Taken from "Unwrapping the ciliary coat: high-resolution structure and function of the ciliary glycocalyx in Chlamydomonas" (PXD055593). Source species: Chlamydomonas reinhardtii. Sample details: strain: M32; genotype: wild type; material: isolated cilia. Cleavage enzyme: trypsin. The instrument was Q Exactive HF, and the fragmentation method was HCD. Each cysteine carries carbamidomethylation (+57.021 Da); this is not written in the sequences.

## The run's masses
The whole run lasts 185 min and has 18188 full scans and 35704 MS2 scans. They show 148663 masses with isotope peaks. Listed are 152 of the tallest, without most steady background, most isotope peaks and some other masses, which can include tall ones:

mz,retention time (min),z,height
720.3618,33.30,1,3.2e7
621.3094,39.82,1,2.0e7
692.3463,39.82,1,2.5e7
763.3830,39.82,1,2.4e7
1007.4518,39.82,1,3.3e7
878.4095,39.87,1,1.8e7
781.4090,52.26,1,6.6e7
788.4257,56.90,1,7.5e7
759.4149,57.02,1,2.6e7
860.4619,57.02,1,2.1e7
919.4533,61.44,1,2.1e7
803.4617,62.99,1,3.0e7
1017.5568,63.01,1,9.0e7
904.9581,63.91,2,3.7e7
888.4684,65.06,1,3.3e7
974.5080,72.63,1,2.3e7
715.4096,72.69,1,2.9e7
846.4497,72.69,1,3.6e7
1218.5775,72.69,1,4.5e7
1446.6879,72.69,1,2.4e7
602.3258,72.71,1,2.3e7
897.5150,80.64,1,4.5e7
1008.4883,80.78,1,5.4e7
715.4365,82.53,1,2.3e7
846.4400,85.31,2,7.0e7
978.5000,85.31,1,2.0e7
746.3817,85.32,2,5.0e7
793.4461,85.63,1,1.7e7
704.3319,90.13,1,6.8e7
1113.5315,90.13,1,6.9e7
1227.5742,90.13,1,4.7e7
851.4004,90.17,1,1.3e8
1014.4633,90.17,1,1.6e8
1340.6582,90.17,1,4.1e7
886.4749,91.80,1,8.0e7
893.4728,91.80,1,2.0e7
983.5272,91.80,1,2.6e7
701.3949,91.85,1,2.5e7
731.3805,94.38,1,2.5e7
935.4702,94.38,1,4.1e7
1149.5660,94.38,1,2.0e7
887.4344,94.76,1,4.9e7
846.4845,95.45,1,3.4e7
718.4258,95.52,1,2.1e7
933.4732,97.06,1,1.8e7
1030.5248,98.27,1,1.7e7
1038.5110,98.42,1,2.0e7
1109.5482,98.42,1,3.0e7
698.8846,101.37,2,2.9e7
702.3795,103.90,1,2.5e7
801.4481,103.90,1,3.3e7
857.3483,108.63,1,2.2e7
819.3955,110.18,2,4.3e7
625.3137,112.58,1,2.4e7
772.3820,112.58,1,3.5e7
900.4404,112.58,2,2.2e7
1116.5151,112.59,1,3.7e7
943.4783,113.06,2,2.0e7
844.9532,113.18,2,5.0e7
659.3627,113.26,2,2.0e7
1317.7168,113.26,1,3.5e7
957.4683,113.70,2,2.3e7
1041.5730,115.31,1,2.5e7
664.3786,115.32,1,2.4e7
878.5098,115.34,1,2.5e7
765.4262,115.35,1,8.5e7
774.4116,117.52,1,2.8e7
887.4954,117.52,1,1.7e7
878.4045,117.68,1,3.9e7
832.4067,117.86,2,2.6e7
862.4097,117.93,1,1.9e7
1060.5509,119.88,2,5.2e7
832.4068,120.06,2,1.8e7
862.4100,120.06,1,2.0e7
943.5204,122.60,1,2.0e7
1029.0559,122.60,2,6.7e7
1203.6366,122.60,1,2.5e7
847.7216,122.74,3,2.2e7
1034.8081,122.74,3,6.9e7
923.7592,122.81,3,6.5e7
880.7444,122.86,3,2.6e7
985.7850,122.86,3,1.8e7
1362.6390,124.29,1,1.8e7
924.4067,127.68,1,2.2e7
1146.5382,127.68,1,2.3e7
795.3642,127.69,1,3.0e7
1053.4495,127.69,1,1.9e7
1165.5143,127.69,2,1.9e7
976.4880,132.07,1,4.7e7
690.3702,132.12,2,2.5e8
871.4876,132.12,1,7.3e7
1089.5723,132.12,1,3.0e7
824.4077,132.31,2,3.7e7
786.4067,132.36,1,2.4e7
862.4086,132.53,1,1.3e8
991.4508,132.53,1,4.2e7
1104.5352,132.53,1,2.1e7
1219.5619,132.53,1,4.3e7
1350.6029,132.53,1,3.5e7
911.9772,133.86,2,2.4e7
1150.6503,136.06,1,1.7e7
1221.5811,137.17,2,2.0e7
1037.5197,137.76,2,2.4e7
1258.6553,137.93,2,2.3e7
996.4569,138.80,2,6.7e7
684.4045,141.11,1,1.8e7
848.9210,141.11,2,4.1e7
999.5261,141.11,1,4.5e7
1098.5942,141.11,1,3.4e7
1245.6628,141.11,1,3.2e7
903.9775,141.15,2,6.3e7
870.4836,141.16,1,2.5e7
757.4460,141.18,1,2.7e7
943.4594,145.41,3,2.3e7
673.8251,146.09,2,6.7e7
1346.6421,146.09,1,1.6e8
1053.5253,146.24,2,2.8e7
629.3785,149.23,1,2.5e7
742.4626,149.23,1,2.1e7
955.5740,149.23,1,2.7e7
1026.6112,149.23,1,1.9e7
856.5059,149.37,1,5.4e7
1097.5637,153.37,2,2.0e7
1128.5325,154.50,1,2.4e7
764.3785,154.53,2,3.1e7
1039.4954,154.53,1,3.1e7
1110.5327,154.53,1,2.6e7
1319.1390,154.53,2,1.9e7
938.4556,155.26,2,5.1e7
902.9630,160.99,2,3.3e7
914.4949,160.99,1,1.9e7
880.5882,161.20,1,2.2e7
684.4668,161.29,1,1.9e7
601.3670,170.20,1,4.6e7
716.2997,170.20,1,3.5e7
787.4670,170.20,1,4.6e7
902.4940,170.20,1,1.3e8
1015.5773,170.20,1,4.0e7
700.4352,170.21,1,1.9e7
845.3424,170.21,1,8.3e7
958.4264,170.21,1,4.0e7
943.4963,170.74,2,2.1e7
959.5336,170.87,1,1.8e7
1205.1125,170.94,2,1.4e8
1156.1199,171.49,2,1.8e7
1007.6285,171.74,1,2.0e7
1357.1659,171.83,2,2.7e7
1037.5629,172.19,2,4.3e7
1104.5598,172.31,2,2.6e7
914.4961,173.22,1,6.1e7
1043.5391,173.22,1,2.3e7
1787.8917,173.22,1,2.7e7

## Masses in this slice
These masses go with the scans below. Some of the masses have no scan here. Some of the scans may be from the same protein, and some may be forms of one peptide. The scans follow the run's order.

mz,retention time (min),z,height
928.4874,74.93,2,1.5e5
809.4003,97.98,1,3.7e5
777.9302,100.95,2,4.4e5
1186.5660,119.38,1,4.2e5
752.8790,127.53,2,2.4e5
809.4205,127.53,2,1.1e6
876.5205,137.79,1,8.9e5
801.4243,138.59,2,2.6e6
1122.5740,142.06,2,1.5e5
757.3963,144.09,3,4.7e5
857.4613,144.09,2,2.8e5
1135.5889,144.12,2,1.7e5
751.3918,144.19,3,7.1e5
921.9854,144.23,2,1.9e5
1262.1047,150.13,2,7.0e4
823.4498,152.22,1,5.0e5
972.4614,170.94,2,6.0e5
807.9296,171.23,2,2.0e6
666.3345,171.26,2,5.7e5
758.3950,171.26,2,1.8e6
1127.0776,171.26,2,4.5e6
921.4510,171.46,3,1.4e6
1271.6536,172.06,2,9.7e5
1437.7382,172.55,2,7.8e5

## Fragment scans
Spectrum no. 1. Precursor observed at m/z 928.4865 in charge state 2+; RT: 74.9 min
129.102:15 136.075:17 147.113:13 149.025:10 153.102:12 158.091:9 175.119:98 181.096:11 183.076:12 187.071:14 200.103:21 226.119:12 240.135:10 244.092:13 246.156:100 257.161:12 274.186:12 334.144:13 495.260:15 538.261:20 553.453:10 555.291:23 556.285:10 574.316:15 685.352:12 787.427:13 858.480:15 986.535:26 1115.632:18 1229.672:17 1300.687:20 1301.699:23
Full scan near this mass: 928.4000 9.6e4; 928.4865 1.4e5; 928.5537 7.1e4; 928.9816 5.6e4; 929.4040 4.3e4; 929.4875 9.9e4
Candidates: {"AQQDLADKQAALVEAER": "fairly high"}
From: Flagellar radial spoke protein 2 (RSP2, Q6UBQ3)
Matched peaks:
129.102 15 ?
136.075 17 ?
147.113 13 ?
149.025 10 ?
153.102 12 ?
158.091 9 y1-NH3
175.119 98 y1
181.096 11 ?
183.076 12 b2-NH3
187.071 14 ?
200.103 21 b2
226.119 12 ?
240.135 10 ?
244.092 13 ?
246.156 100 ?
257.161 12 ?
274.186 12 ?
334.144 13 ?
495.260 15 ?
538.261 20 b5-H2O
553.453 10 ?
555.291 23 ?
556.285 10 ?
574.316 15 ?
685.352 12 ?
787.427 13 y7
858.480 15 y8
986.535 26 y9
1115.632 18 ?
1229.672 17 y11
1300.687 20 y12
1301.699 23 y12 isotope

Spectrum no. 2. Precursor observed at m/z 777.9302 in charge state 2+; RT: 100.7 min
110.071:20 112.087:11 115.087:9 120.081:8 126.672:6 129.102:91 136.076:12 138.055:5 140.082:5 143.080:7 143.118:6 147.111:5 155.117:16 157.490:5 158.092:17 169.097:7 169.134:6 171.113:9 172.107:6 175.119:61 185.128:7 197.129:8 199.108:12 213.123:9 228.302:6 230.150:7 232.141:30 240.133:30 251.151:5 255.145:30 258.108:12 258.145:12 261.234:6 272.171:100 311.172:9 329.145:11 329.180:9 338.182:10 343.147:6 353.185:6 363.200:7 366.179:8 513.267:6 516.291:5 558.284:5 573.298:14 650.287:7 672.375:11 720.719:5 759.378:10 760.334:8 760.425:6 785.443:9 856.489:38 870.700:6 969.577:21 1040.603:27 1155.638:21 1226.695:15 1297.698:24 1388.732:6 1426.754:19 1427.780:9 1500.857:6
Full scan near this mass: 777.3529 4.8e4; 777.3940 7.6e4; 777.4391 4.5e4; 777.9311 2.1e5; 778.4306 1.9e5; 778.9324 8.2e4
Candidates: {"KEAADALALVTAEPR": "high"}
From: Flagellar radial spoke protein 2 (RSP2, Q6UBQ3)
Matched peaks:
110.071 20 ?
112.087 11 imm R-NH3
115.087 9 internal AA-CO
120.081 8 ?
126.672 6 ?
129.102 91 ?
136.076 12 ?
138.055 5 ?
140.082 5 ?
143.080 7 internal AA
143.118 6 ?
147.111 5 ?
155.117 16 ?
157.490 5 ?
158.092 17 y1-NH3
169.097 7 ?
169.134 6 ?
171.113 9 ?
172.107 6 ?
175.119 61 y1
185.128 7 internal AL
197.129 8 ?
199.108 12 ?
213.123 9 ?
228.302 6 ?
230.150 7 a2
232.141 30 ?
240.133 30 b2-H2O
251.151 5 ?
255.145 30 y2-NH3
258.108 12 internal AAD
258.145 12 b2
261.234 6 ?
272.171 100 y2
311.172 9 b3-H2O
329.145 11 internal AADA
329.180 9 b3
338.182 10 ?
343.147 6 ?
353.185 6 ?
363.200 7 ?
366.179 8 ?
513.267 6 ?
516.291 5 ?
558.284 5 ?
573.298 14 y5
650.287 7 ?
672.375 11 y6
720.719 5 ?
759.378 10 ?
760.334 8 ?
760.425 6 ?
785.443 9 y7
856.489 38 y8
870.700 6 ?
969.577 21 y9
1040.603 27 y10
1155.638 21 y11
1226.695 15 y12
1297.698 24 y13
1388.732 6 ?
1426.754 19 y14
1427.780 9 ?
1500.857 6 ?

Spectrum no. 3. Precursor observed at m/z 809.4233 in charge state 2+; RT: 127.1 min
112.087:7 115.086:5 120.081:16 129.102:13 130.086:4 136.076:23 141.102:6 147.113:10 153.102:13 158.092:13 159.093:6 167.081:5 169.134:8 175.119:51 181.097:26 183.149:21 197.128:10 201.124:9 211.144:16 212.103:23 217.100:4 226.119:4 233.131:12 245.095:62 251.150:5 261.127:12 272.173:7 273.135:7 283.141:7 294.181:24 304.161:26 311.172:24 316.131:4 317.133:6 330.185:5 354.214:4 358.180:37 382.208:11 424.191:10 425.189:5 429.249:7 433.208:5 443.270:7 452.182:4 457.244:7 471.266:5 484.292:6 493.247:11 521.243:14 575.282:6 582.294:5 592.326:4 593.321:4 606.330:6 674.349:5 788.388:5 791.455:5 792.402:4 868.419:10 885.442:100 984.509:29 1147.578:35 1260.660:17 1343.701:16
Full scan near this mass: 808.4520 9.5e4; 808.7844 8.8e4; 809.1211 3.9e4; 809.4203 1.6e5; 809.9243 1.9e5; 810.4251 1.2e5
Candidates: {"LPM[Oxidation]LYVPNVAAEER": "high"}
From: Flagellar radial spoke protein 2 (RSP2, Q6UBQ3)
Matched peaks:
112.087 7 imm R-NH3
115.086 5 ?
120.081 16 ?
129.102 13 ?
130.086 4 ?
136.076 23 imm Y
141.102 6 ?
147.113 10 ?
153.102 13 ?
158.092 13 y1-NH3
159.093 6 ?
167.081 5 ?
169.134 8 internal VP-CO
175.119 51 y1
181.097 26 ?
183.149 21 a2
197.128 10 internal VP
201.124 9 ?
211.144 16 b2
212.103 23 internal PN
217.100 4 internal PM[Oxidation]-CO
226.119 4 ?
233.131 12 internal M[Oxidation]L-CO
245.095 62 internal PM[Oxidation]
251.150 5 ?
261.127 12 internal M[Oxidation]L
272.173 7 ?
273.135 7 ?
283.141 7 ?
294.181 24 b3-CH4SO
304.161 26 y2
311.172 24 internal VPN
316.131 4 ?
317.133 6 ?
330.185 5 a3
354.214 4 ?
358.180 37 b3
382.208 11 internal PNVA
424.191 10 internal M[Oxidation]LY
425.189 5 ?
429.249 7 ?
433.208 5 y3
443.270 7 a4
452.182 4 ?
457.244 7 ?
471.266 5 b4
484.292 6 ?
493.247 11 ?
521.243 14 internal PM[Oxidation]LY
575.282 6 y5
582.294 5 ?
592.326 4 ?
593.321 4 ?
606.330 6 ?
674.349 5 y6
788.388 5 y7
791.455 5 ?
792.402 4 ?
868.419 10 y8-NH3
885.442 100 y8
984.509 29 y9
1147.578 35 y10
1260.660 17 y11
1343.701 16 y12-CH4SO

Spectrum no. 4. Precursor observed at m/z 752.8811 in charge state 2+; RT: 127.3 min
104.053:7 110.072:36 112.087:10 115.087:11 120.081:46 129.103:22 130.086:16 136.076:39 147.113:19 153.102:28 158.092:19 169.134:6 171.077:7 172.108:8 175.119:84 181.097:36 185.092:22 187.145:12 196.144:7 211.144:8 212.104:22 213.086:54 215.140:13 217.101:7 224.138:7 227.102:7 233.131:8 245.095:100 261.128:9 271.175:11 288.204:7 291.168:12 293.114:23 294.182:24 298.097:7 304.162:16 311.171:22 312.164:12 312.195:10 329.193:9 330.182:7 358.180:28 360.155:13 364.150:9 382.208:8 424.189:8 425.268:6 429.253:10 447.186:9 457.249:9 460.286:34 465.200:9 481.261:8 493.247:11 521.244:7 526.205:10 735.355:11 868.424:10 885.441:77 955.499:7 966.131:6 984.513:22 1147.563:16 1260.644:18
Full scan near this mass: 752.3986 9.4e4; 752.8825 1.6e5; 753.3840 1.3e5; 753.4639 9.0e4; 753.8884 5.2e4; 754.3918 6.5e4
Compared with scan 3, the neutral mass is about 113.08 Da lighter. The two peak together, so the shorter may have broken off the longer in the ion source. Recurring here: that scan's y1, y2, y8, y9, y10 and y11. Shifted by that mass: scan 3's b3 to 245.10 (b2 here), b4 to 358.18 (b3 here).
Candidates: {"PM[Oxidation]LYVPNVAAEER": "high"}
From: Flagellar radial spoke protein 2 (RSP2, Q6UBQ3)
Matched peaks:
104.053 7 imm M
110.072 36 ?
112.087 10 imm R-NH3
115.087 11 ?
120.081 46 ?
129.103 22 ?
130.086 16 ?
136.076 39 imm Y
147.113 19 ?
153.102 28 ?
158.092 19 y1-NH3
169.134 6 ?
171.077 7 ?
172.108 8 ?
175.119 84 y1
181.097 36 b2-CH4SO
185.092 22 ?
187.145 12 ?
196.144 7 ?
211.144 8 ?
212.104 22 ?
213.086 54 ?
215.140 13 ?
217.101 7 a2
224.138 7 ?
227.102 7 ?
233.131 8 ?
245.095 100 b2
261.128 9 ?
271.175 11 ?
288.204 7 ?
291.168 12 ?
293.114 23 ?
294.182 24 b3-CH4SO
298.097 7 ?
304.162 16 y2
311.171 22 internal VPN
312.164 12 ?
312.195 10 ?
329.193 9 ?
330.182 7 a3
358.180 28 b3
360.155 13 ?
364.150 9 ?
382.208 8 internal PNVA
424.189 8 internal M[Oxidation]LY
425.268 6 ?
429.253 10 ?
447.186 9 ?
457.249 9 ?
460.286 34 ?
465.200 9 ?
481.261 8 ?
493.247 11 a4
521.244 7 b4
526.205 10 ?
735.355 11 ?
868.424 10 y8-NH3
885.441 77 y8
955.499 7 ?
966.131 6 ?
984.513 22 y9
1147.563 16 y10
1260.644 18 y11

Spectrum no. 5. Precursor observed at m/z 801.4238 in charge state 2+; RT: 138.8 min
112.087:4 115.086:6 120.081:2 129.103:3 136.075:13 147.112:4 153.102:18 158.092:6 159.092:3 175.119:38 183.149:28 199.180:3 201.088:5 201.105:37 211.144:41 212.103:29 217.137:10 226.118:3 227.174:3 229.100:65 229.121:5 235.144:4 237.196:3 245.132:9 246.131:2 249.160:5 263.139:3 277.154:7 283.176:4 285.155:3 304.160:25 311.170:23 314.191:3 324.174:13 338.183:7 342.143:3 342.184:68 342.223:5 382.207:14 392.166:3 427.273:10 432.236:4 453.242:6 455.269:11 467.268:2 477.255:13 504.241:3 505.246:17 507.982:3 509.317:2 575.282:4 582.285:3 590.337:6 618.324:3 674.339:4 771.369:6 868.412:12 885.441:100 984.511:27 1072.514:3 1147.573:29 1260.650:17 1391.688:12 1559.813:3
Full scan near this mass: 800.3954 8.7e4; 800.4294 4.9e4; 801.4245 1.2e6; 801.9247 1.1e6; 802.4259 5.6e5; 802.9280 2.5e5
Against scan 3, this peptide measures about 16.00 Da lighter. Recurring here: that scan's y1, y2, y5, y6, y8, y9, y10 and y11. Moved by the same mass: that scan's b3 to 342.18, b4 to 455.27.
Candidates: {"LPMLYVPNVAAEER": "high"}
From: Flagellar radial spoke protein 2 (RSP2, Q6UBQ3)
Matched peaks:
112.087 4 imm R-NH3
115.086 6 ?
120.081 2 ?
129.103 3 ?
136.075 13 imm Y
147.112 4 ?
153.102 18 ?
158.092 6 y1-NH3
159.092 3 ?
175.119 38 y1
183.149 28 a2
199.180 3 ?
201.088 5 internal AE
201.105 37 internal PM-CO
211.144 41 b2
212.103 29 internal PN
217.137 10 internal ML-CO
226.118 3 ?
227.174 3 ?
229.100 65 internal PM
229.121 5 ?
235.144 4 internal YV-CO
237.196 3 ?
245.132 9 internal ML
246.131 2 ?
249.160 5 internal LY-CO
263.139 3 internal YV
277.154 7 internal LY
283.176 4 ?
285.155 3 internal NVA
304.160 25 y2
311.170 23 internal VPN
314.191 3 a3
324.174 13 b3-H2O
338.183 7 ?
342.143 3 ?
342.184 68 b3
342.223 5 ?
382.207 14 internal PNVA
392.166 3 ?
427.273 10 a4
432.236 4 ?
453.242 6 internal PNVAA
455.269 11 b4
467.268 2 ?
477.255 13 ?
504.241 3 y4
505.246 17 internal PMLY
507.982 3 ?
509.317 2 ?
575.282 4 y5
582.285 3 internal PNVAAE
590.337 6 a5
618.324 3 b5
674.339 4 y6
771.369 6 y7-NH3
868.412 12 y8-NH3
885.441 100 y8
984.511 27 y9
1072.514 3 ?
1147.573 29 y10
1260.650 17 y11
1391.688 12 y12
1559.813 3 ?

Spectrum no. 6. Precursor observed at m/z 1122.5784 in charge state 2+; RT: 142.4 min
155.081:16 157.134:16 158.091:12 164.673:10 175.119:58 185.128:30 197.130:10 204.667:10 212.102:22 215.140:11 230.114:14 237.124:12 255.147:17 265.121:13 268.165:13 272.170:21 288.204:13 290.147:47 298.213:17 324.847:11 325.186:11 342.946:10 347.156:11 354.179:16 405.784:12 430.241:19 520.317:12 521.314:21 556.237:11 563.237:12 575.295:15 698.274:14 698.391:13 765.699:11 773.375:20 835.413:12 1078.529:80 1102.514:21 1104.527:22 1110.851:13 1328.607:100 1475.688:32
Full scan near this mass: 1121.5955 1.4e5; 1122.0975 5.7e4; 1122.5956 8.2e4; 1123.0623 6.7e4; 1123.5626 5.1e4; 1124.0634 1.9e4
Candidates: {"ALLAADTLFPEGSGQPLSADDR": "fairly high"}
From: Flagellar radial spoke protein 2 (RSP2, Q6UBQ3)
Matched peaks:
155.081 16 ?
157.134 16 a2
158.091 12 y1-NH3
164.673 10 ?
175.119 58 y1
185.128 30 b2
197.130 10 internal TL-H2O
204.667 10 ?
212.102 22 ?
215.140 11 internal TL
230.114 14 ?
237.124 12 ?
255.147 17 ?
265.121 13 ?
268.165 13 ?
272.170 21 ?
288.204 13 ?
290.147 47 y2
298.213 17 b3
324.847 11 ?
325.186 11 ?
342.946 10 ?
347.156 11 ?
354.179 16 ?
405.784 12 ?
430.241 19 ?
520.317 12 ?
521.314 21 ?
556.237 11 internal PEGSGQ
563.237 12 y5
575.295 15 ?
698.274 14 ?
698.391 13 ?
765.699 11 ?
773.375 20 y7
835.413 12 ?
1078.529 80 y21-NH3^2
1102.514 21 y11
1104.527 22 ?
1110.851 13 ?
1328.607 100 y13
1475.688 32 y14

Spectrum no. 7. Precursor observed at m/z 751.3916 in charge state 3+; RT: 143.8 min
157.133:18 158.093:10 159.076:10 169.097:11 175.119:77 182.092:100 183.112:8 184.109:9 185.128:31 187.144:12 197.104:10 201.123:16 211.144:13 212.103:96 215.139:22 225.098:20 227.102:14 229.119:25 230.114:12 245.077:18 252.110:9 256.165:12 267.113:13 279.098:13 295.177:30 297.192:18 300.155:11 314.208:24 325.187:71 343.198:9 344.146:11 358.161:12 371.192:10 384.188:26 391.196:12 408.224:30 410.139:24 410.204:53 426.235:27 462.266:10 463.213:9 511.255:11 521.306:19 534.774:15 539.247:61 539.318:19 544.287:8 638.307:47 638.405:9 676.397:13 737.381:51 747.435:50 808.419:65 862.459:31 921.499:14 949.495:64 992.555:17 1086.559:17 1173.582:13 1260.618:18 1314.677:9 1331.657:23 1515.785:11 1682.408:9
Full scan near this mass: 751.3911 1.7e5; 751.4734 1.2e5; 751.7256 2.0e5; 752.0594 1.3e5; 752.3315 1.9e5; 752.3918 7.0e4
Candidates: {"QALD[Dehydrated]EVVALASSHSDATLSSLR": "low", "QALDE[Dehydrated]VVALASSHSDATLSSLR": "low"}
The site of the modification is ambiguous.
From: Flagellar radial spoke protein 2 (RSP2, Q6UBQ3), if the peptide is right
Matched peaks, assuming the first:
157.133 18 internal AL-CO
158.093 10 y1-NH3
159.076 10 internal AS
169.097 11 ?
175.119 77 y1
182.092 100 b2-H2O
183.112 8 internal LS-H2O
184.109 9 ?
185.128 31 internal AL
187.144 12 internal TL-CO
197.104 10 internal SH-CO
201.123 16 internal LS
211.144 13 ?
212.103 96 ?
215.139 22 internal TL
225.098 20 internal SH
227.102 14 ?
229.119 25 internal EV
230.114 12 ?
245.077 18 ?
252.110 9 ?
256.165 12 internal ALA
267.113 13 ?
279.098 13 ?
295.177 30 b3-H2O
297.192 18 ?
300.155 11 ?
314.208 24 ?
325.187 71 ?
343.198 9 internal ALAS
344.146 11 ?
358.161 12 ?
371.192 10 ?
384.188 26 ?
391.196 12 ?
408.224 30 ?
410.139 24 ?
410.204 53 b4
426.235 27 ?
462.266 10 y4
463.213 9 ?
511.255 11 ?
521.306 19 ?
534.774 15 y10-H2O^2
539.247 61 b5
539.318 19 ?
544.287 8 ?
638.307 47 b6
638.405 9 ?
676.397 13 y6
737.381 51 b7
747.435 50 y7
808.419 65 b8
862.459 31 y8
921.499 14 b9
949.495 64 y9
992.555 17 ?
1086.559 17 y10
1173.582 13 y11
1260.618 18 y12
1314.677 9 ?
1331.657 23 y13
1515.785 11 y15
1682.408 9 ?

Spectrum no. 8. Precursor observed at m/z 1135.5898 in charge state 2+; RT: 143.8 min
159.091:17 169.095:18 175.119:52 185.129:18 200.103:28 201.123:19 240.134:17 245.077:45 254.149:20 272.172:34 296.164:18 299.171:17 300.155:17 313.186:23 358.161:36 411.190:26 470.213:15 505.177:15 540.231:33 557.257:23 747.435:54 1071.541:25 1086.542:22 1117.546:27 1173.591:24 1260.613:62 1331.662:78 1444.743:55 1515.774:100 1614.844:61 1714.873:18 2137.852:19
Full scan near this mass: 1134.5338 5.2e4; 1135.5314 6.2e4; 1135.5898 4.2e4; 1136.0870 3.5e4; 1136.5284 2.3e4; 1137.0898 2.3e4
Candidates: {"QALDEVVALASSHSDATLSSLR": "high"}
From: Flagellar radial spoke protein 2 (RSP2, Q6UBQ3)
Matched peaks:
159.091 17 ?
169.095 18 ?
175.119 52 y1
185.129 18 internal AL
200.103 28 b2
201.123 19 internal LS
240.134 17 ?
245.077 45 internal DE
254.149 20 ?
272.172 34 ?
296.164 18 b3-NH3
299.171 17 ?
300.155 17 internal ALD
313.186 23 b3
358.161 36 internal LDE
411.190 26 b4-NH3
470.213 15 ?
505.177 15 ?
540.231 33 b5-NH3
557.257 23 b5
747.435 54 y7
1071.541 25 y21^2
1086.542 22 y10
1117.546 27 ?
1173.591 24 y11
1260.613 62 y12
1331.662 78 y13
1444.743 55 y14
1515.774 100 y15
1614.844 61 y16
1714.873 18 ?
2137.852 19 ?

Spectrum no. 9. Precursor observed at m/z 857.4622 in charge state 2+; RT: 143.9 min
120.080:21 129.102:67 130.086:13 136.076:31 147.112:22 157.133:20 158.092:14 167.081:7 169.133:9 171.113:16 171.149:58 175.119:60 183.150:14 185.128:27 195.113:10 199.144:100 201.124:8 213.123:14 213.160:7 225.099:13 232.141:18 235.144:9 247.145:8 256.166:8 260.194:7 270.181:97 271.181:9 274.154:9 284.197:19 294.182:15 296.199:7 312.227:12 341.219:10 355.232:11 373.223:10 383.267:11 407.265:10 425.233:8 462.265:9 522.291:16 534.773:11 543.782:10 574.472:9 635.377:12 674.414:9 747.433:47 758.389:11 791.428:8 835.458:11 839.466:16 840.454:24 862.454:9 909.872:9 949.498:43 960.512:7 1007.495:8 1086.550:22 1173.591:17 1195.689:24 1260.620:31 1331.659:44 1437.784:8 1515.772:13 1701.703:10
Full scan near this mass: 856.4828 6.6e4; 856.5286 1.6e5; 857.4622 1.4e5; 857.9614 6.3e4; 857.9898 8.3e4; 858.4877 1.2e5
Relative to scan 8, the neutral mass is about 556.26 Da lighter. The peaks in common include that scan's y1, y7, y10, y11, y12, y13 and y15.
Candidates: {"VVALASSHSDATLSSLR": "high"}
From: Flagellar radial spoke protein 2 (RSP2, Q6UBQ3)
Matched peaks:
120.080 21 ?
129.102 67 ?
130.086 13 ?
136.076 31 ?
147.112 22 ?
157.133 20 internal AL-CO
158.092 14 y1-NH3
167.081 7 ?
169.133 9 ?
171.113 16 internal VA
171.149 58 a2
175.119 60 y1
183.150 14 ?
185.128 27 internal AL
195.113 10 ?
199.144 100 b2
201.124 8 internal LS
213.123 14 ?
213.160 7 ?
225.099 13 internal SH
232.141 18 ?
235.144 9 ?
247.145 8 ?
256.166 8 internal ALA
260.194 7 ?
270.181 97 b3
271.181 9 y2-NH3
274.154 9 ?
284.197 19 internal VAL
294.182 15 ?
296.199 7 ?
312.227 12 ?
341.219 10 ?
355.232 11 internal VALA
373.223 10 ?
383.267 11 b4
407.265 10 ?
425.233 8 ?
462.265 9 y4
522.291 16 ?
534.773 11 y10-H2O^2
543.782 10 y10^2
574.472 9 ?
635.377 12 ?
674.414 9 ?
747.433 47 y7
758.389 11 y15^2
791.428 8 ?
835.458 11 ?
839.466 16 ?
840.454 24 ?
862.454 9 y8
909.872 9 ?
949.498 43 y9
960.512 7 ?
1007.495 8 ?
1086.550 22 y10
1173.591 17 y11
1195.689 24 ?
1260.620 31 y12
1331.659 44 y13
1437.784 8 ?
1515.772 13 y15
1701.703 10 ?

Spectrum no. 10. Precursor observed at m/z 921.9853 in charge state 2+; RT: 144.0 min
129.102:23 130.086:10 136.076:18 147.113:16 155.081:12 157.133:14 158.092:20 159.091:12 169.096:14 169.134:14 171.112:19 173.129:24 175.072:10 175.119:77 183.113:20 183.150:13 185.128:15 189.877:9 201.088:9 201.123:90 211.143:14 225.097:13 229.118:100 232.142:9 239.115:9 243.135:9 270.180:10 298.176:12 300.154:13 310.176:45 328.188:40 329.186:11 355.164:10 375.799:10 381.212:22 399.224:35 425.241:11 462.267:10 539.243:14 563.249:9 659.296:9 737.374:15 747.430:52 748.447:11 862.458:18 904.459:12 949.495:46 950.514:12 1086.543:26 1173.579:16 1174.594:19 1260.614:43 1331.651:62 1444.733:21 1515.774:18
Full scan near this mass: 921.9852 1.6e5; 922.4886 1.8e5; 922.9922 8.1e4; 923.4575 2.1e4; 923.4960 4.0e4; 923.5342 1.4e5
Against scan 9, the neutral mass is about 129.05 Da heavier. Shared peaks include that scan's y7, y8, y9, y10, y11, y12, y13 and y15. Moved by the same mass: scan 9's b2 to 328.19 (b3 here), b3 to 399.22 (b4 here).
Candidates: {"EVVALASSHSDATLSSLR": "high"}
From: Flagellar radial spoke protein 2 (RSP2, Q6UBQ3)
Matched peaks:
129.102 23 ?
130.086 10 ?
136.076 18 ?
147.113 16 ?
155.081 12 ?
157.133 14 internal AL-CO
158.092 20 y1-NH3
159.091 12 ?
169.096 14 ?
169.134 14 ?
171.112 19 internal VA
173.129 24 ?
175.072 10 internal SS
175.119 77 y1
183.113 20 ?
183.150 13 ?
185.128 15 internal AL
189.877 9 ?
201.088 9 ?
201.123 90 a2
211.143 14 ?
225.097 13 internal SH
229.118 100 b2
232.142 9 ?
239.115 9 ?
243.135 9 ?
270.180 10 internal VVA
298.176 12 ?
300.154 13 ?
310.176 45 b3-H2O
328.188 40 b3
329.186 11 ?
355.164 10 ?
375.799 10 ?
381.212 22 b4-H2O
399.224 35 b4
425.241 11 ?
462.267 10 y4
539.243 14 ?
563.249 9 ?
659.296 9 ?
737.374 15 ?
747.430 52 y7
748.447 11 ?
862.458 18 y8
904.459 12 ?
949.495 46 y9
950.514 12 ?
1086.543 26 y10
1173.579 16 y11
1174.594 19 ?
1260.614 43 y12
1331.651 62 y13
1444.733 21 y14
1515.774 18 y15

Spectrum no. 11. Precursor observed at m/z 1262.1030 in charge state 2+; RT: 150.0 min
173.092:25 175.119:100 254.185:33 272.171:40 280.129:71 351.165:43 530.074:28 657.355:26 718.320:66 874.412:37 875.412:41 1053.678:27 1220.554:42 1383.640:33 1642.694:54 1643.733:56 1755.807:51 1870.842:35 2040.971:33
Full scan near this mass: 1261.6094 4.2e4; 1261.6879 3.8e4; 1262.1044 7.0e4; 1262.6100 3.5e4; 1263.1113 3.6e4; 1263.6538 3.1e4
Candidates: {"EAPAIGIDLGTTYSCVGVWQNDR at M+1": "fairly high"}
From: Heat shock 70 kDa protein (HSP70, P25840)
Matched peaks:
173.092 25 a2
175.119 100 y1
254.185 33 ?
272.171 40 ?
280.129 71 b3-H2O
351.165 43 b4-H2O
530.074 28 ?
657.355 26 ?
718.320 66 y5
874.412 37 y7
875.412 41 y7 isotope
1053.678 27 ?
1220.554 42 y10
1383.640 33 ?
1642.694 54 ?
1643.733 56 ?
1755.807 51 y15
1870.842 35 y16
2040.971 33 y18

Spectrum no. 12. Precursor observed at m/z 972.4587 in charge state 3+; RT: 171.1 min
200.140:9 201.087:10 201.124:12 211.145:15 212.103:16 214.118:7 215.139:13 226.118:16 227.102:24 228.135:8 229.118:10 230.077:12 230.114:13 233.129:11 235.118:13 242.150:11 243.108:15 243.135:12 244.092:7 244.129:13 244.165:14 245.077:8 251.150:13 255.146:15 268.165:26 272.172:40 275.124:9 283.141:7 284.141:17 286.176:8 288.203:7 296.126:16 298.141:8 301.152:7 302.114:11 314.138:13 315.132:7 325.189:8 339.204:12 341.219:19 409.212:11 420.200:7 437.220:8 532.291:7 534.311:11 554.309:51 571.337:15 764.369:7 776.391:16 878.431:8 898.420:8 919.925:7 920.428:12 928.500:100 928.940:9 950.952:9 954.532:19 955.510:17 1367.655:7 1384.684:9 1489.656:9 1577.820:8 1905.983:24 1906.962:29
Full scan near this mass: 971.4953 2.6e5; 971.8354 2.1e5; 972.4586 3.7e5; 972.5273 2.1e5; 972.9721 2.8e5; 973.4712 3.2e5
Candidates: {"ALTAAMDWLEANQMAEVEEFEHHLK at M+2": "low", "ALTAAMDWLEAN[Deamidated]QMAEVEEFEHHLK at M+1": "very low"}
The extra dalton could be deamidation or an isotope peak.
From: Heat shock 70 kDa protein (HSP70, P25840), if the peptide is right
Matched peaks, assuming the first:
200.140 9 ?
201.087 10 ?
201.124 12 ?
211.145 15 ?
212.103 16 ?
214.118 7 ?
215.139 13 ?
226.118 16 ?
227.102 24 ?
228.135 8 ?
229.118 10 ?
230.077 12 ?
230.114 13 ?
233.129 11 ?
235.118 13 ?
242.150 11 ?
243.108 15 ?
243.135 12 ?
244.092 7 ?
244.129 13 ?
244.165 14 ?
245.077 8 ?
251.150 13 ?
255.146 15 ?
268.165 26 b3-H2O
272.172 40 ?
275.124 9 ?
283.141 7 ?
284.141 17 ?
286.176 8 b3
288.203 7 ?
296.126 16 ?
298.141 8 ?
301.152 7 ?
302.114 11 ?
314.138 13 ?
315.132 7 ?
325.189 8 ?
339.204 12 b4-H2O
341.219 19 ?
409.212 11 ?
420.200 7 ?
437.220 8 ?
532.291 7 ?
534.311 11 y4
554.309 51 ?
571.337 15 ?
764.369 7 ?
776.391 16 ?
878.431 8 ?
898.420 8 ?
919.925 7 ?
920.428 12 ?
928.500 100 ?
928.940 9 ?
950.952 9 ?
954.532 19 ?
955.510 17 ?
1367.655 7 y11
1384.684 9 ?
1489.656 9 ?
1577.820 8 ?
1905.983 24 ?
1906.962 29 ?

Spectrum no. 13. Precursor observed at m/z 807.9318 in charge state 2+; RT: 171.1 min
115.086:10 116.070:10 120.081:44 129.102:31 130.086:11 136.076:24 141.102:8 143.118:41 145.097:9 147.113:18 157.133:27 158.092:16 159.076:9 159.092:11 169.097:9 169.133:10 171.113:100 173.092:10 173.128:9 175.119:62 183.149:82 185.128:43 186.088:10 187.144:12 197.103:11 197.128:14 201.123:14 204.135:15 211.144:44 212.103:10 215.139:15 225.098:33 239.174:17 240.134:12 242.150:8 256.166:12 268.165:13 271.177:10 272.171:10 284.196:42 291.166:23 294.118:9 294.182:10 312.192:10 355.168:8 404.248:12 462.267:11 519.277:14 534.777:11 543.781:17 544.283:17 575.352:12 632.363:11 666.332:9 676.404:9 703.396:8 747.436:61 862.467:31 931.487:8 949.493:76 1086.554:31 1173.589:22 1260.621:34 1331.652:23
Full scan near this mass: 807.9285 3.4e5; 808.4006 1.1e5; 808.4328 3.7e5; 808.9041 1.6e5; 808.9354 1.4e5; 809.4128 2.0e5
Against scan 9, the neutral mass is about 99.06 Da lighter. Recurring here: that scan's y7, y8, y9, y10, y10^2, y11, y12 and y13.
Candidates: {"VALASSHSDATLSSLR": "high"}
From: Flagellar radial spoke protein 2 (RSP2, Q6UBQ3)
Matched peaks:
115.086 10 ?
116.070 10 ?
120.081 44 ?
129.102 31 ?
130.086 11 ?
136.076 24 ?
141.102 8 ?
143.118 41 a2
145.097 9 internal AT-CO
147.113 18 ?
157.133 27 internal AL-CO
158.092 16 y1-NH3
159.076 9 internal AS
159.092 11 ?
169.097 9 ?
169.133 10 ?
171.113 100 b2
173.092 10 internal AT
173.128 9 internal LS-CO
175.119 62 y1
183.149 82 ?
185.128 43 internal AL
186.088 10 ?
187.144 12 internal TL-CO
197.103 11 internal SH-CO
197.128 14 internal TL-H2O
201.123 14 internal LS
204.135 15 ?
211.144 44 ?
212.103 10 ?
215.139 15 internal TL
225.098 33 internal SH
239.174 17 ?
240.134 12 ?
242.150 8 ?
256.166 12 internal ALA
268.165 13 ?
271.177 10 y2-NH3
272.171 10 ?
284.196 42 b3
291.166 23 ?
294.118 9 ?
294.182 10 ?
312.192 10 ?
355.168 8 ?
404.248 12 ?
462.267 11 y4
519.277 14 ?
534.777 11 y10-H2O^2
543.781 17 y10^2
544.283 17 y10^2 isotope
575.352 12 y5
632.363 11 ?
666.332 9 y13^2
676.404 9 y6
703.396 8 ?
747.436 61 y7
862.467 31 y8
931.487 8 y9-H2O
949.493 76 y9
1086.554 31 y10
1173.589 22 y11
1260.621 34 y12
1331.652 23 y13

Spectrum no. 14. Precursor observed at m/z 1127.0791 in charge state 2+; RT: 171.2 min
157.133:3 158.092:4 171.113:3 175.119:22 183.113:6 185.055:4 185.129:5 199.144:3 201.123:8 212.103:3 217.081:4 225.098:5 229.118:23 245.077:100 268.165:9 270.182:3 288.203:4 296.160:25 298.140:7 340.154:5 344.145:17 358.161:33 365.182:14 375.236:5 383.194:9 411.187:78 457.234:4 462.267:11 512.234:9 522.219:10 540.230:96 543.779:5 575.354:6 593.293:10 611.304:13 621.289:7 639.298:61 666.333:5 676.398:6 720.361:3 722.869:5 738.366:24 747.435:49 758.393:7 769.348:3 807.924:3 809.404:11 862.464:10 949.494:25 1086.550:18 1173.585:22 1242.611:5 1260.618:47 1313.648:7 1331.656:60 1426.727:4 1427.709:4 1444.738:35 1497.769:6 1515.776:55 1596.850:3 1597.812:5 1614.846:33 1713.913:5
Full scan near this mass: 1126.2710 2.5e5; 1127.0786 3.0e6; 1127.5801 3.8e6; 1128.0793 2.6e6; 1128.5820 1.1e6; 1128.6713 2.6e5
Relative to scan 8, the neutral mass is about 17.02 Da lighter. The peaks in common include scan 8's y7, y10, y11, y12, y13, y14, y15 and y16. Shifted by that mass: that scan's b3 to 296.16, b5 to 540.23.
Candidates: {"[Gln->pyro-Glu]-QALDEVVALASSHSDATLSSLR": "high"}
From: Flagellar radial spoke protein 2 (RSP2, Q6UBQ3)
Matched peaks:
157.133 3 internal AL-CO
158.092 4 y1-NH3
171.113 3 internal VA
175.119 22 y1
183.113 6 internal LS-H2O
185.055 4 ?
185.129 5 internal AL
199.144 3 internal VV
201.123 8 internal LS
212.103 3 ?
217.081 4 internal DE-CO
225.098 5 internal SH
229.118 23 internal LD
245.077 100 internal DE
268.165 9 a3
270.182 3 internal VVA
288.203 4 y2
296.160 25 b3
298.140 7 ?
340.154 5 ?
344.145 17 internal DEV
358.161 33 internal LDE
365.182 14 ?
375.236 5 y3
383.194 9 a4
411.187 78 b4
457.234 4 ?
462.267 11 y4
512.234 9 a5
522.219 10 b5-H2O
540.230 96 b5
543.779 5 ?
575.354 6 y5
593.293 10 ?
611.304 13 a6
621.289 7 b6-H2O
639.298 61 b6
666.333 5 y13^2
676.398 6 y6
720.361 3 b7-H2O
722.869 5 y14^2
738.366 24 b7
747.435 49 y7
758.393 7 y15^2
769.348 3 ?
807.924 3 y16^2
809.404 11 b8
862.464 10 y8
949.494 25 y9
1086.550 18 y10
1173.585 22 y11
1242.611 5 y12-H2O
1260.618 47 y12
1313.648 7 y13-H2O
1331.656 60 y13
1426.727 4 y14-H2O
1427.709 4 y14-NH3
1444.738 35 y14
1497.769 6 y15-H2O
1515.776 55 y15
1596.850 3 ?
1597.812 5 y16-NH3
1614.846 33 y16
1713.913 5 y17

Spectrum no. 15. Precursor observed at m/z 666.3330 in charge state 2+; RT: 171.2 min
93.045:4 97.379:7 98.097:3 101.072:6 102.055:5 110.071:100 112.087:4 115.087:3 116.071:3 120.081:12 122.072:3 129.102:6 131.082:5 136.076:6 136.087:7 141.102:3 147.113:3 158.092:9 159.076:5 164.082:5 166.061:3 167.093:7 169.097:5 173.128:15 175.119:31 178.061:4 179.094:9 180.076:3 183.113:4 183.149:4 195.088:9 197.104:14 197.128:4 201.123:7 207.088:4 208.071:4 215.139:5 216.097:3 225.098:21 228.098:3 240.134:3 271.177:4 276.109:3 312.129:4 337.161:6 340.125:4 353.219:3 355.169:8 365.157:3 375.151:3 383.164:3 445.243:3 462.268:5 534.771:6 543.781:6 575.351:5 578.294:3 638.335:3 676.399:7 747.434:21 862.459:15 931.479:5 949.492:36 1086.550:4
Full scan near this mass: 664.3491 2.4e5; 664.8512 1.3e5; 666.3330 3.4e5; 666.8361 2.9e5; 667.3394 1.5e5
Compared with scan 13, the neutral mass is about 283.20 Da lighter. The two peak together, so the shorter may have broken off the longer in the ion source. Recurring here: scan 13's y4, y5, y6, y7, y8, y9, y10 and y10^2.
Candidates: {"ASSHSDATLSSLR": "high"}
From: Flagellar radial spoke protein 2 (RSP2, Q6UBQ3)
Matched peaks:
93.045 4 ?
97.379 7 ?
98.097 3 ?
101.072 6 ?
102.055 5 ?
110.071 100 imm H
112.087 4 imm R-NH3
115.087 3 ?
116.071 3 ?
120.081 12 ?
122.072 3 ?
129.102 6 ?
131.082 5 a2
136.076 6 ?
136.087 7 ?
141.102 3 ?
147.113 3 ?
158.092 9 y1-NH3
159.076 5 b2
164.082 5 ?
166.061 3 ?
167.093 7 ?
169.097 5 ?
173.128 15 internal LS-CO
175.119 31 y1
178.061 4 ?
179.094 9 ?
180.076 3 ?
183.113 4 internal LS-H2O
183.149 4 ?
195.088 9 ?
197.104 14 internal SH-CO
197.128 4 internal TL-H2O
201.123 7 internal LS
207.088 4 internal SH-H2O
208.071 4 ?
215.139 5 internal TL
216.097 3 ?
225.098 21 internal SH
228.098 3 b3-H2O
240.134 3 ?
271.177 4 y2-NH3
276.109 3 ?
312.129 4 internal SSH
337.161 6 ?
340.125 4 internal HSD
353.219 3 ?
355.169 8 ?
365.157 3 b4-H2O
375.151 3 internal SDAT
383.164 3 b4
445.243 3 y4-NH3
462.268 5 y4
534.771 6 y10-H2O^2
543.781 6 y10^2
575.351 5 y5
578.294 3 y11-H2O^2
638.335 3 ?
676.399 7 y6
747.434 21 y7
862.459 15 y8
931.479 5 y9-H2O
949.492 36 y9
1086.550 4 y10

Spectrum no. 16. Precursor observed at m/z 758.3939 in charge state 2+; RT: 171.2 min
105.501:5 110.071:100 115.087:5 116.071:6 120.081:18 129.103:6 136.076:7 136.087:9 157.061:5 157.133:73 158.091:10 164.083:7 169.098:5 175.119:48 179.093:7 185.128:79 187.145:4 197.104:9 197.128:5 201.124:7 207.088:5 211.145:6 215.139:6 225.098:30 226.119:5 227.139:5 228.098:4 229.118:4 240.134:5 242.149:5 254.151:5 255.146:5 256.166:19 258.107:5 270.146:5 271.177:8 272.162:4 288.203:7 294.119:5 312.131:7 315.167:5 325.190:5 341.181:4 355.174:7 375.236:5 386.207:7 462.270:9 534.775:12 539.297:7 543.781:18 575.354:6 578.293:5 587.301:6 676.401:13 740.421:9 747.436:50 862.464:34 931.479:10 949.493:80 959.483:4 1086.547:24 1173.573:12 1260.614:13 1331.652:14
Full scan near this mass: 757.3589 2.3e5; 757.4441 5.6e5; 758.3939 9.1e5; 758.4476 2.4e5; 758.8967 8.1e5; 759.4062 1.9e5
Compared with scan 13, this peptide measures about 99.08 Da lighter. The two peak together, so the shorter may have broken off the longer in the ion source. Recurring here: scan 13's y7, y8, y9, y10, y10^2, y11, y12 and y13.
Candidates: {"ALASSHSDATLSSLR": "high"}
From: Flagellar radial spoke protein 2 (RSP2, Q6UBQ3)
Matched peaks:
105.501 5 ?
110.071 100 imm H
115.087 5 ?
116.071 6 ?
120.081 18 ?
129.103 6 ?
136.076 7 ?
136.087 9 ?
157.061 5 ?
157.133 73 a2
158.091 10 y1-NH3
164.083 7 ?
169.098 5 ?
175.119 48 y1
179.093 7 ?
185.128 79 b2
187.145 4 internal TL-CO
197.104 9 internal SH-CO
197.128 5 internal TL-H2O
201.124 7 internal LS
207.088 5 internal SH-H2O
211.145 6 ?
215.139 6 internal TL
225.098 30 internal SH
226.119 5 ?
227.139 5 ?
228.098 4 ?
229.118 4 ?
240.134 5 ?
242.149 5 ?
254.151 5 internal LAS-H2O
255.146 5 ?
256.166 19 b3
258.107 5 ?
270.146 5 ?
271.177 8 y2-NH3
272.162 4 internal LAS
288.203 7 y2
294.119 5 internal SSH-H2O
312.131 7 internal SSH
315.167 5 ?
325.190 5 b4-H2O
341.181 4 ?
355.174 7 ?
375.236 5 y3
386.207 7 ?
462.270 9 y4
534.775 12 y10-H2O^2
539.297 7 ?
543.781 18 y10^2
575.354 6 y5
578.293 5 y11-H2O^2
587.301 6 y11^2
676.401 13 y6
740.421 9 ?
747.436 50 y7
862.464 34 y8
931.479 10 y9-H2O
949.493 80 y9
959.483 4 ?
1086.547 24 y10
1173.573 12 y11
1260.614 13 y12
1331.652 14 y13

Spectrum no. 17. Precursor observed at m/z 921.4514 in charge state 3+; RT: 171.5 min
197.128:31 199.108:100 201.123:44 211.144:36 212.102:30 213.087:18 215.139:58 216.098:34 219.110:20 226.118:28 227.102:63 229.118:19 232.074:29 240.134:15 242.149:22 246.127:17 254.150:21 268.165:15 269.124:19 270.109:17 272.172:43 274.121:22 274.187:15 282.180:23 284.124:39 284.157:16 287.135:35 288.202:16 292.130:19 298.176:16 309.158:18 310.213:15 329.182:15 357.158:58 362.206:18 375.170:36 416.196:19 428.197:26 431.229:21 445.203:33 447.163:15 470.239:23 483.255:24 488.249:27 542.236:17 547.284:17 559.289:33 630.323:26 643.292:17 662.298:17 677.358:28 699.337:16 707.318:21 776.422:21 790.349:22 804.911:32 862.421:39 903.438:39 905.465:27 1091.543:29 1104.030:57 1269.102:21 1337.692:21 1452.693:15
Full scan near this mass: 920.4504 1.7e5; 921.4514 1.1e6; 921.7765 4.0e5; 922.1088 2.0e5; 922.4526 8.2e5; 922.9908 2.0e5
Candidates: {"PEGSGQPLSADDRDFVWEVSQSLSR": "fairly high"}
From: Flagellar radial spoke protein 2 (RSP2, Q6UBQ3)
Matched peaks:
197.128 31 ?
199.108 100 a2
201.123 44 ?
211.144 36 ?
212.102 30 ?
213.087 18 ?
215.139 58 ?
216.098 34 ?
219.110 20 ?
226.118 28 ?
227.102 63 b2
229.118 19 ?
232.074 29 ?
240.134 15 ?
242.149 22 ?
246.127 17 ?
254.150 21 ?
268.165 15 ?
269.124 19 ?
270.109 17 ?
272.172 43 ?
274.121 22 ?
274.187 15 ?
282.180 23 ?
284.124 39 b3
284.157 16 ?
287.135 35 ?
288.202 16 ?
292.130 19 ?
298.176 16 internal PLS
309.158 18 ?
310.213 15 ?
329.182 15 internal QSL
357.158 58 ?
362.206 18 ?
375.170 36 ?
416.196 19 ?
428.197 26 ?
431.229 21 ?
445.203 33 ?
447.163 15 ?
470.239 23 ?
483.255 24 ?
488.249 27 ?
542.236 17 ?
547.284 17 ?
559.289 33 ?
630.323 26 ?
643.292 17 ?
662.298 17 ?
677.358 28 y6
699.337 16 ?
707.318 21 ?
776.422 21 y7
790.349 22 ?
804.911 32 y13^2
862.421 39 y14^2
903.438 39 ?
905.465 27 y8
1091.543 29 y9
1104.030 57 y19^2
1269.102 21 ?
1337.692 21 y11
1452.693 15 y12

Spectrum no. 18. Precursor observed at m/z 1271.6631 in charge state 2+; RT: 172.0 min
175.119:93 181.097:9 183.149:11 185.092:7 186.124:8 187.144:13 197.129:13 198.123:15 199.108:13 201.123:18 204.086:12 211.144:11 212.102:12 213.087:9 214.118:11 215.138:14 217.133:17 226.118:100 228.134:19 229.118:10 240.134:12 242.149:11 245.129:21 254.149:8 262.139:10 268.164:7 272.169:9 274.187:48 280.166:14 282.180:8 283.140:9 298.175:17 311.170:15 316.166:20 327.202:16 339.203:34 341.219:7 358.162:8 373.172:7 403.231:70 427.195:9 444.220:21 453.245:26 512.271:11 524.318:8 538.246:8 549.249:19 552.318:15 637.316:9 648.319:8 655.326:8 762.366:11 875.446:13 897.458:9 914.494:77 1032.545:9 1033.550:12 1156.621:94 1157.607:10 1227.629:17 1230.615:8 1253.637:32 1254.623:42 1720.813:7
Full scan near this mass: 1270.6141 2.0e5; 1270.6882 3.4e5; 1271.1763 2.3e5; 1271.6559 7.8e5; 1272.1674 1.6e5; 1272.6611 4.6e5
Candidates: {"GVPQIN[Deamidated]VIFDIDANGILNVSAEDK": "low", "GVPQINVIFDIDANGILNVSAEDK at M+1": "very low", "GVPQ[Deamidated]INVIFDIDANGILNVSAEDK": "very low"}
The extra dalton could be deamidation or an isotope peak.
From: Heat shock 70 kDa protein (HSP70, P25840)
Matched peaks, assuming the first:
175.119 93 ?
181.097 9 ?
183.149 11 ?
185.092 7 ?
186.124 8 ?
187.144 13 ?
197.129 13 ?
198.123 15 ?
199.108 13 ?
201.123 18 ?
204.086 12 ?
211.144 11 ?
212.102 12 ?
213.087 9 ?
214.118 11 ?
215.138 14 ?
217.133 17 ?
226.118 100 ?
228.134 19 ?
229.118 10 ?
240.134 12 ?
242.149 11 ?
245.129 21 ?
254.149 8 b3
262.139 10 y2
268.164 7 ?
272.169 9 ?
274.187 48 ?
280.166 14 ?
282.180 8 ?
283.140 9 ?
298.175 17 ?
311.170 15 ?
316.166 20 ?
327.202 16 ?
339.203 34 ?
341.219 7 ?
358.162 8 ?
373.172 7 y3-H2O
403.231 70 ?
427.195 9 ?
444.220 21 ?
453.245 26 ?
512.271 11 ?
524.318 8 ?
538.246 8 ?
549.249 19 y5
552.318 15 ?
637.316 9 ?
648.319 8 y6
655.326 8 ?
762.366 11 y7
875.446 13 y8
897.458 9 ?
914.494 77 ?
1032.545 9 ?
1033.550 12 ?
1156.621 94 ?
1157.607 10 ?
1227.629 17 ?
1230.615 8 ?
1253.637 32 ?
1254.623 42 ?
1720.813 7 ?

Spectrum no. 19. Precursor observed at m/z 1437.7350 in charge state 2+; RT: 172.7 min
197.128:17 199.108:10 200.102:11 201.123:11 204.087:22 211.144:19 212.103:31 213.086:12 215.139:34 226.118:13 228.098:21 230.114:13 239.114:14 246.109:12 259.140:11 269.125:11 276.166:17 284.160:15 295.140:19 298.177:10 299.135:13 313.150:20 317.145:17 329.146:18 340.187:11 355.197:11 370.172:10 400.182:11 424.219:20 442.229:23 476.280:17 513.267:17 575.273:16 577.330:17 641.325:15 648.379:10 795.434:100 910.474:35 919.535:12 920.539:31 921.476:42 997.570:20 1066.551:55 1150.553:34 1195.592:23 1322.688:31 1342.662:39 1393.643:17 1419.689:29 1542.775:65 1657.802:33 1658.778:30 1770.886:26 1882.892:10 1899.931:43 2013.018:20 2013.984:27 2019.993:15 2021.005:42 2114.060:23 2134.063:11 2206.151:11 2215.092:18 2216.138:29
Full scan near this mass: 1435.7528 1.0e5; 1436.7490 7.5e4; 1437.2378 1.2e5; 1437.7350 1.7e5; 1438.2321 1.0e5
Candidates: {"TLSSAAQTTIELDSLFEGVDFATSITR at M+1": "high"}
From: Heat shock 70 kDa protein (HSP70, P25840)
Matched peaks:
197.128 17 b2-H2O
199.108 10 ?
200.102 11 internal AQ
201.123 11 internal LS
204.087 22 ?
211.144 19 ?
212.103 31 internal QT-H2O
213.086 12 ?
215.139 34 b2
226.118 13 ?
228.098 21 internal SSA-H2O
230.114 13 internal QT
239.114 14 ?
246.109 12 internal SSA
259.140 11 y2-NH3
269.125 11 ?
276.166 17 y2
284.160 15 b3-H2O
295.140 19 ?
298.177 10 ?
299.135 13 ?
313.150 20 ?
317.145 17 internal SSAA
329.146 18 ?
340.187 11 ?
355.197 11 ?
370.172 10 ?
400.182 11 ?
424.219 20 ?
442.229 23 b5-H2O
476.280 17 y4
513.267 17 b6-H2O
575.273 16 ?
577.330 17 y5
641.325 15 b7-H2O
648.379 10 ?
795.434 100 y7
910.474 35 ?
919.535 12 ?
920.539 31 ?
921.476 42 ?
997.570 20 ?
1066.551 55 y10
1150.553 34 ?
1195.592 23 y11
1322.688 31 ?
1342.662 39 y12
1393.643 17 ?
1419.689 29 ?
1542.775 65 y14
1657.802 33 y15
1658.778 30 ?
1770.886 26 y16
1882.892 10 y17-NH3
1899.931 43 y17
2013.018 20 y18
2013.984 27 ?
2019.993 15 ?
2021.005 42 ?
2114.060 23 y19
2134.063 11 ?
2206.151 11 ?
2215.092 18 y20
2216.138 29 ?

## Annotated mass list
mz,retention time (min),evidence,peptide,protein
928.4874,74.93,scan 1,AQQDLADKQAALVEAER,RSP2
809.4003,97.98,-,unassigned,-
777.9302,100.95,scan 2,KEAADALALVTAEPR,RSP2
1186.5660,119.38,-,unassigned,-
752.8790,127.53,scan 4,PM[Oxidation]LYVPNVAAEER,RSP2
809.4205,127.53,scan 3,LPM[Oxidation]LYVPNVAAEER,RSP2
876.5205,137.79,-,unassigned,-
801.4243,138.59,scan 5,LPMLYVPNVAAEER,RSP2
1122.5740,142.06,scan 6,ALLAADTLFPEGSGQPLSADDR,RSP2
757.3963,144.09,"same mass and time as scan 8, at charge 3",QALDEVVALASSHSDATLSSLR,RSP2
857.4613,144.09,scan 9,VVALASSHSDATLSSLR,RSP2
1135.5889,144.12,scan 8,QALDEVVALASSHSDATLSSLR,RSP2
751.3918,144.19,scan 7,QALD[Dehydrated]EVVALASSHSDATLSSLR (only a guess),"RSP2, if the peptide is right"
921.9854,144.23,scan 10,EVVALASSHSDATLSSLR,RSP2
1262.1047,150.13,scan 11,EAPAIGIDLGTTYSCVGVWQNDR at M+1,HSP70
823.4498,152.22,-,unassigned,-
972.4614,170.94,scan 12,ALTAAMDWLEANQMAEVEEFEHHLK at M+2 (only a guess),"HSP70, if the peptide is right"
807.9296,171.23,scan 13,VALASSHSDATLSSLR,RSP2
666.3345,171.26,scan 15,ASSHSDATLSSLR,RSP2
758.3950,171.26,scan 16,ALASSHSDATLSSLR,RSP2
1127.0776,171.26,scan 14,[Gln->pyro-Glu]-QALDEVVALASSHSDATLSSLR,RSP2
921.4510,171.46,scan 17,PEGSGQPLSADDRDFVWEVSQSLSR,RSP2
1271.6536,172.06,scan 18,GVPQIN[Deamidated]VIFDIDANGILNVSAEDK (uncertain),HSP70
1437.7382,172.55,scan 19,TLSSAAQTTIELDSLFEGVDFATSITR at M+1,HSP70

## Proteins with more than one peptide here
- Scans 1, 2, 3, 4, 5, 6, 8, 9, 10, 13, 14, 15, 16 and 17: 12 peptides of Flagellar radial spoke protein 2 (RSP2, Q6UBQ3). These scans cover residues 90-104, 247-260, 288-321, 463-484 and 599-615 of its 738 residues. Scan 7 may belong here too.
- Scans 11, 18 and 19: 3 peptides of Heat shock 70 kDa protein (HSP70, P25840). These scans cover residues 4-26, 279-305 and 476-499 of its 650 residues. Scan 12 may belong here too.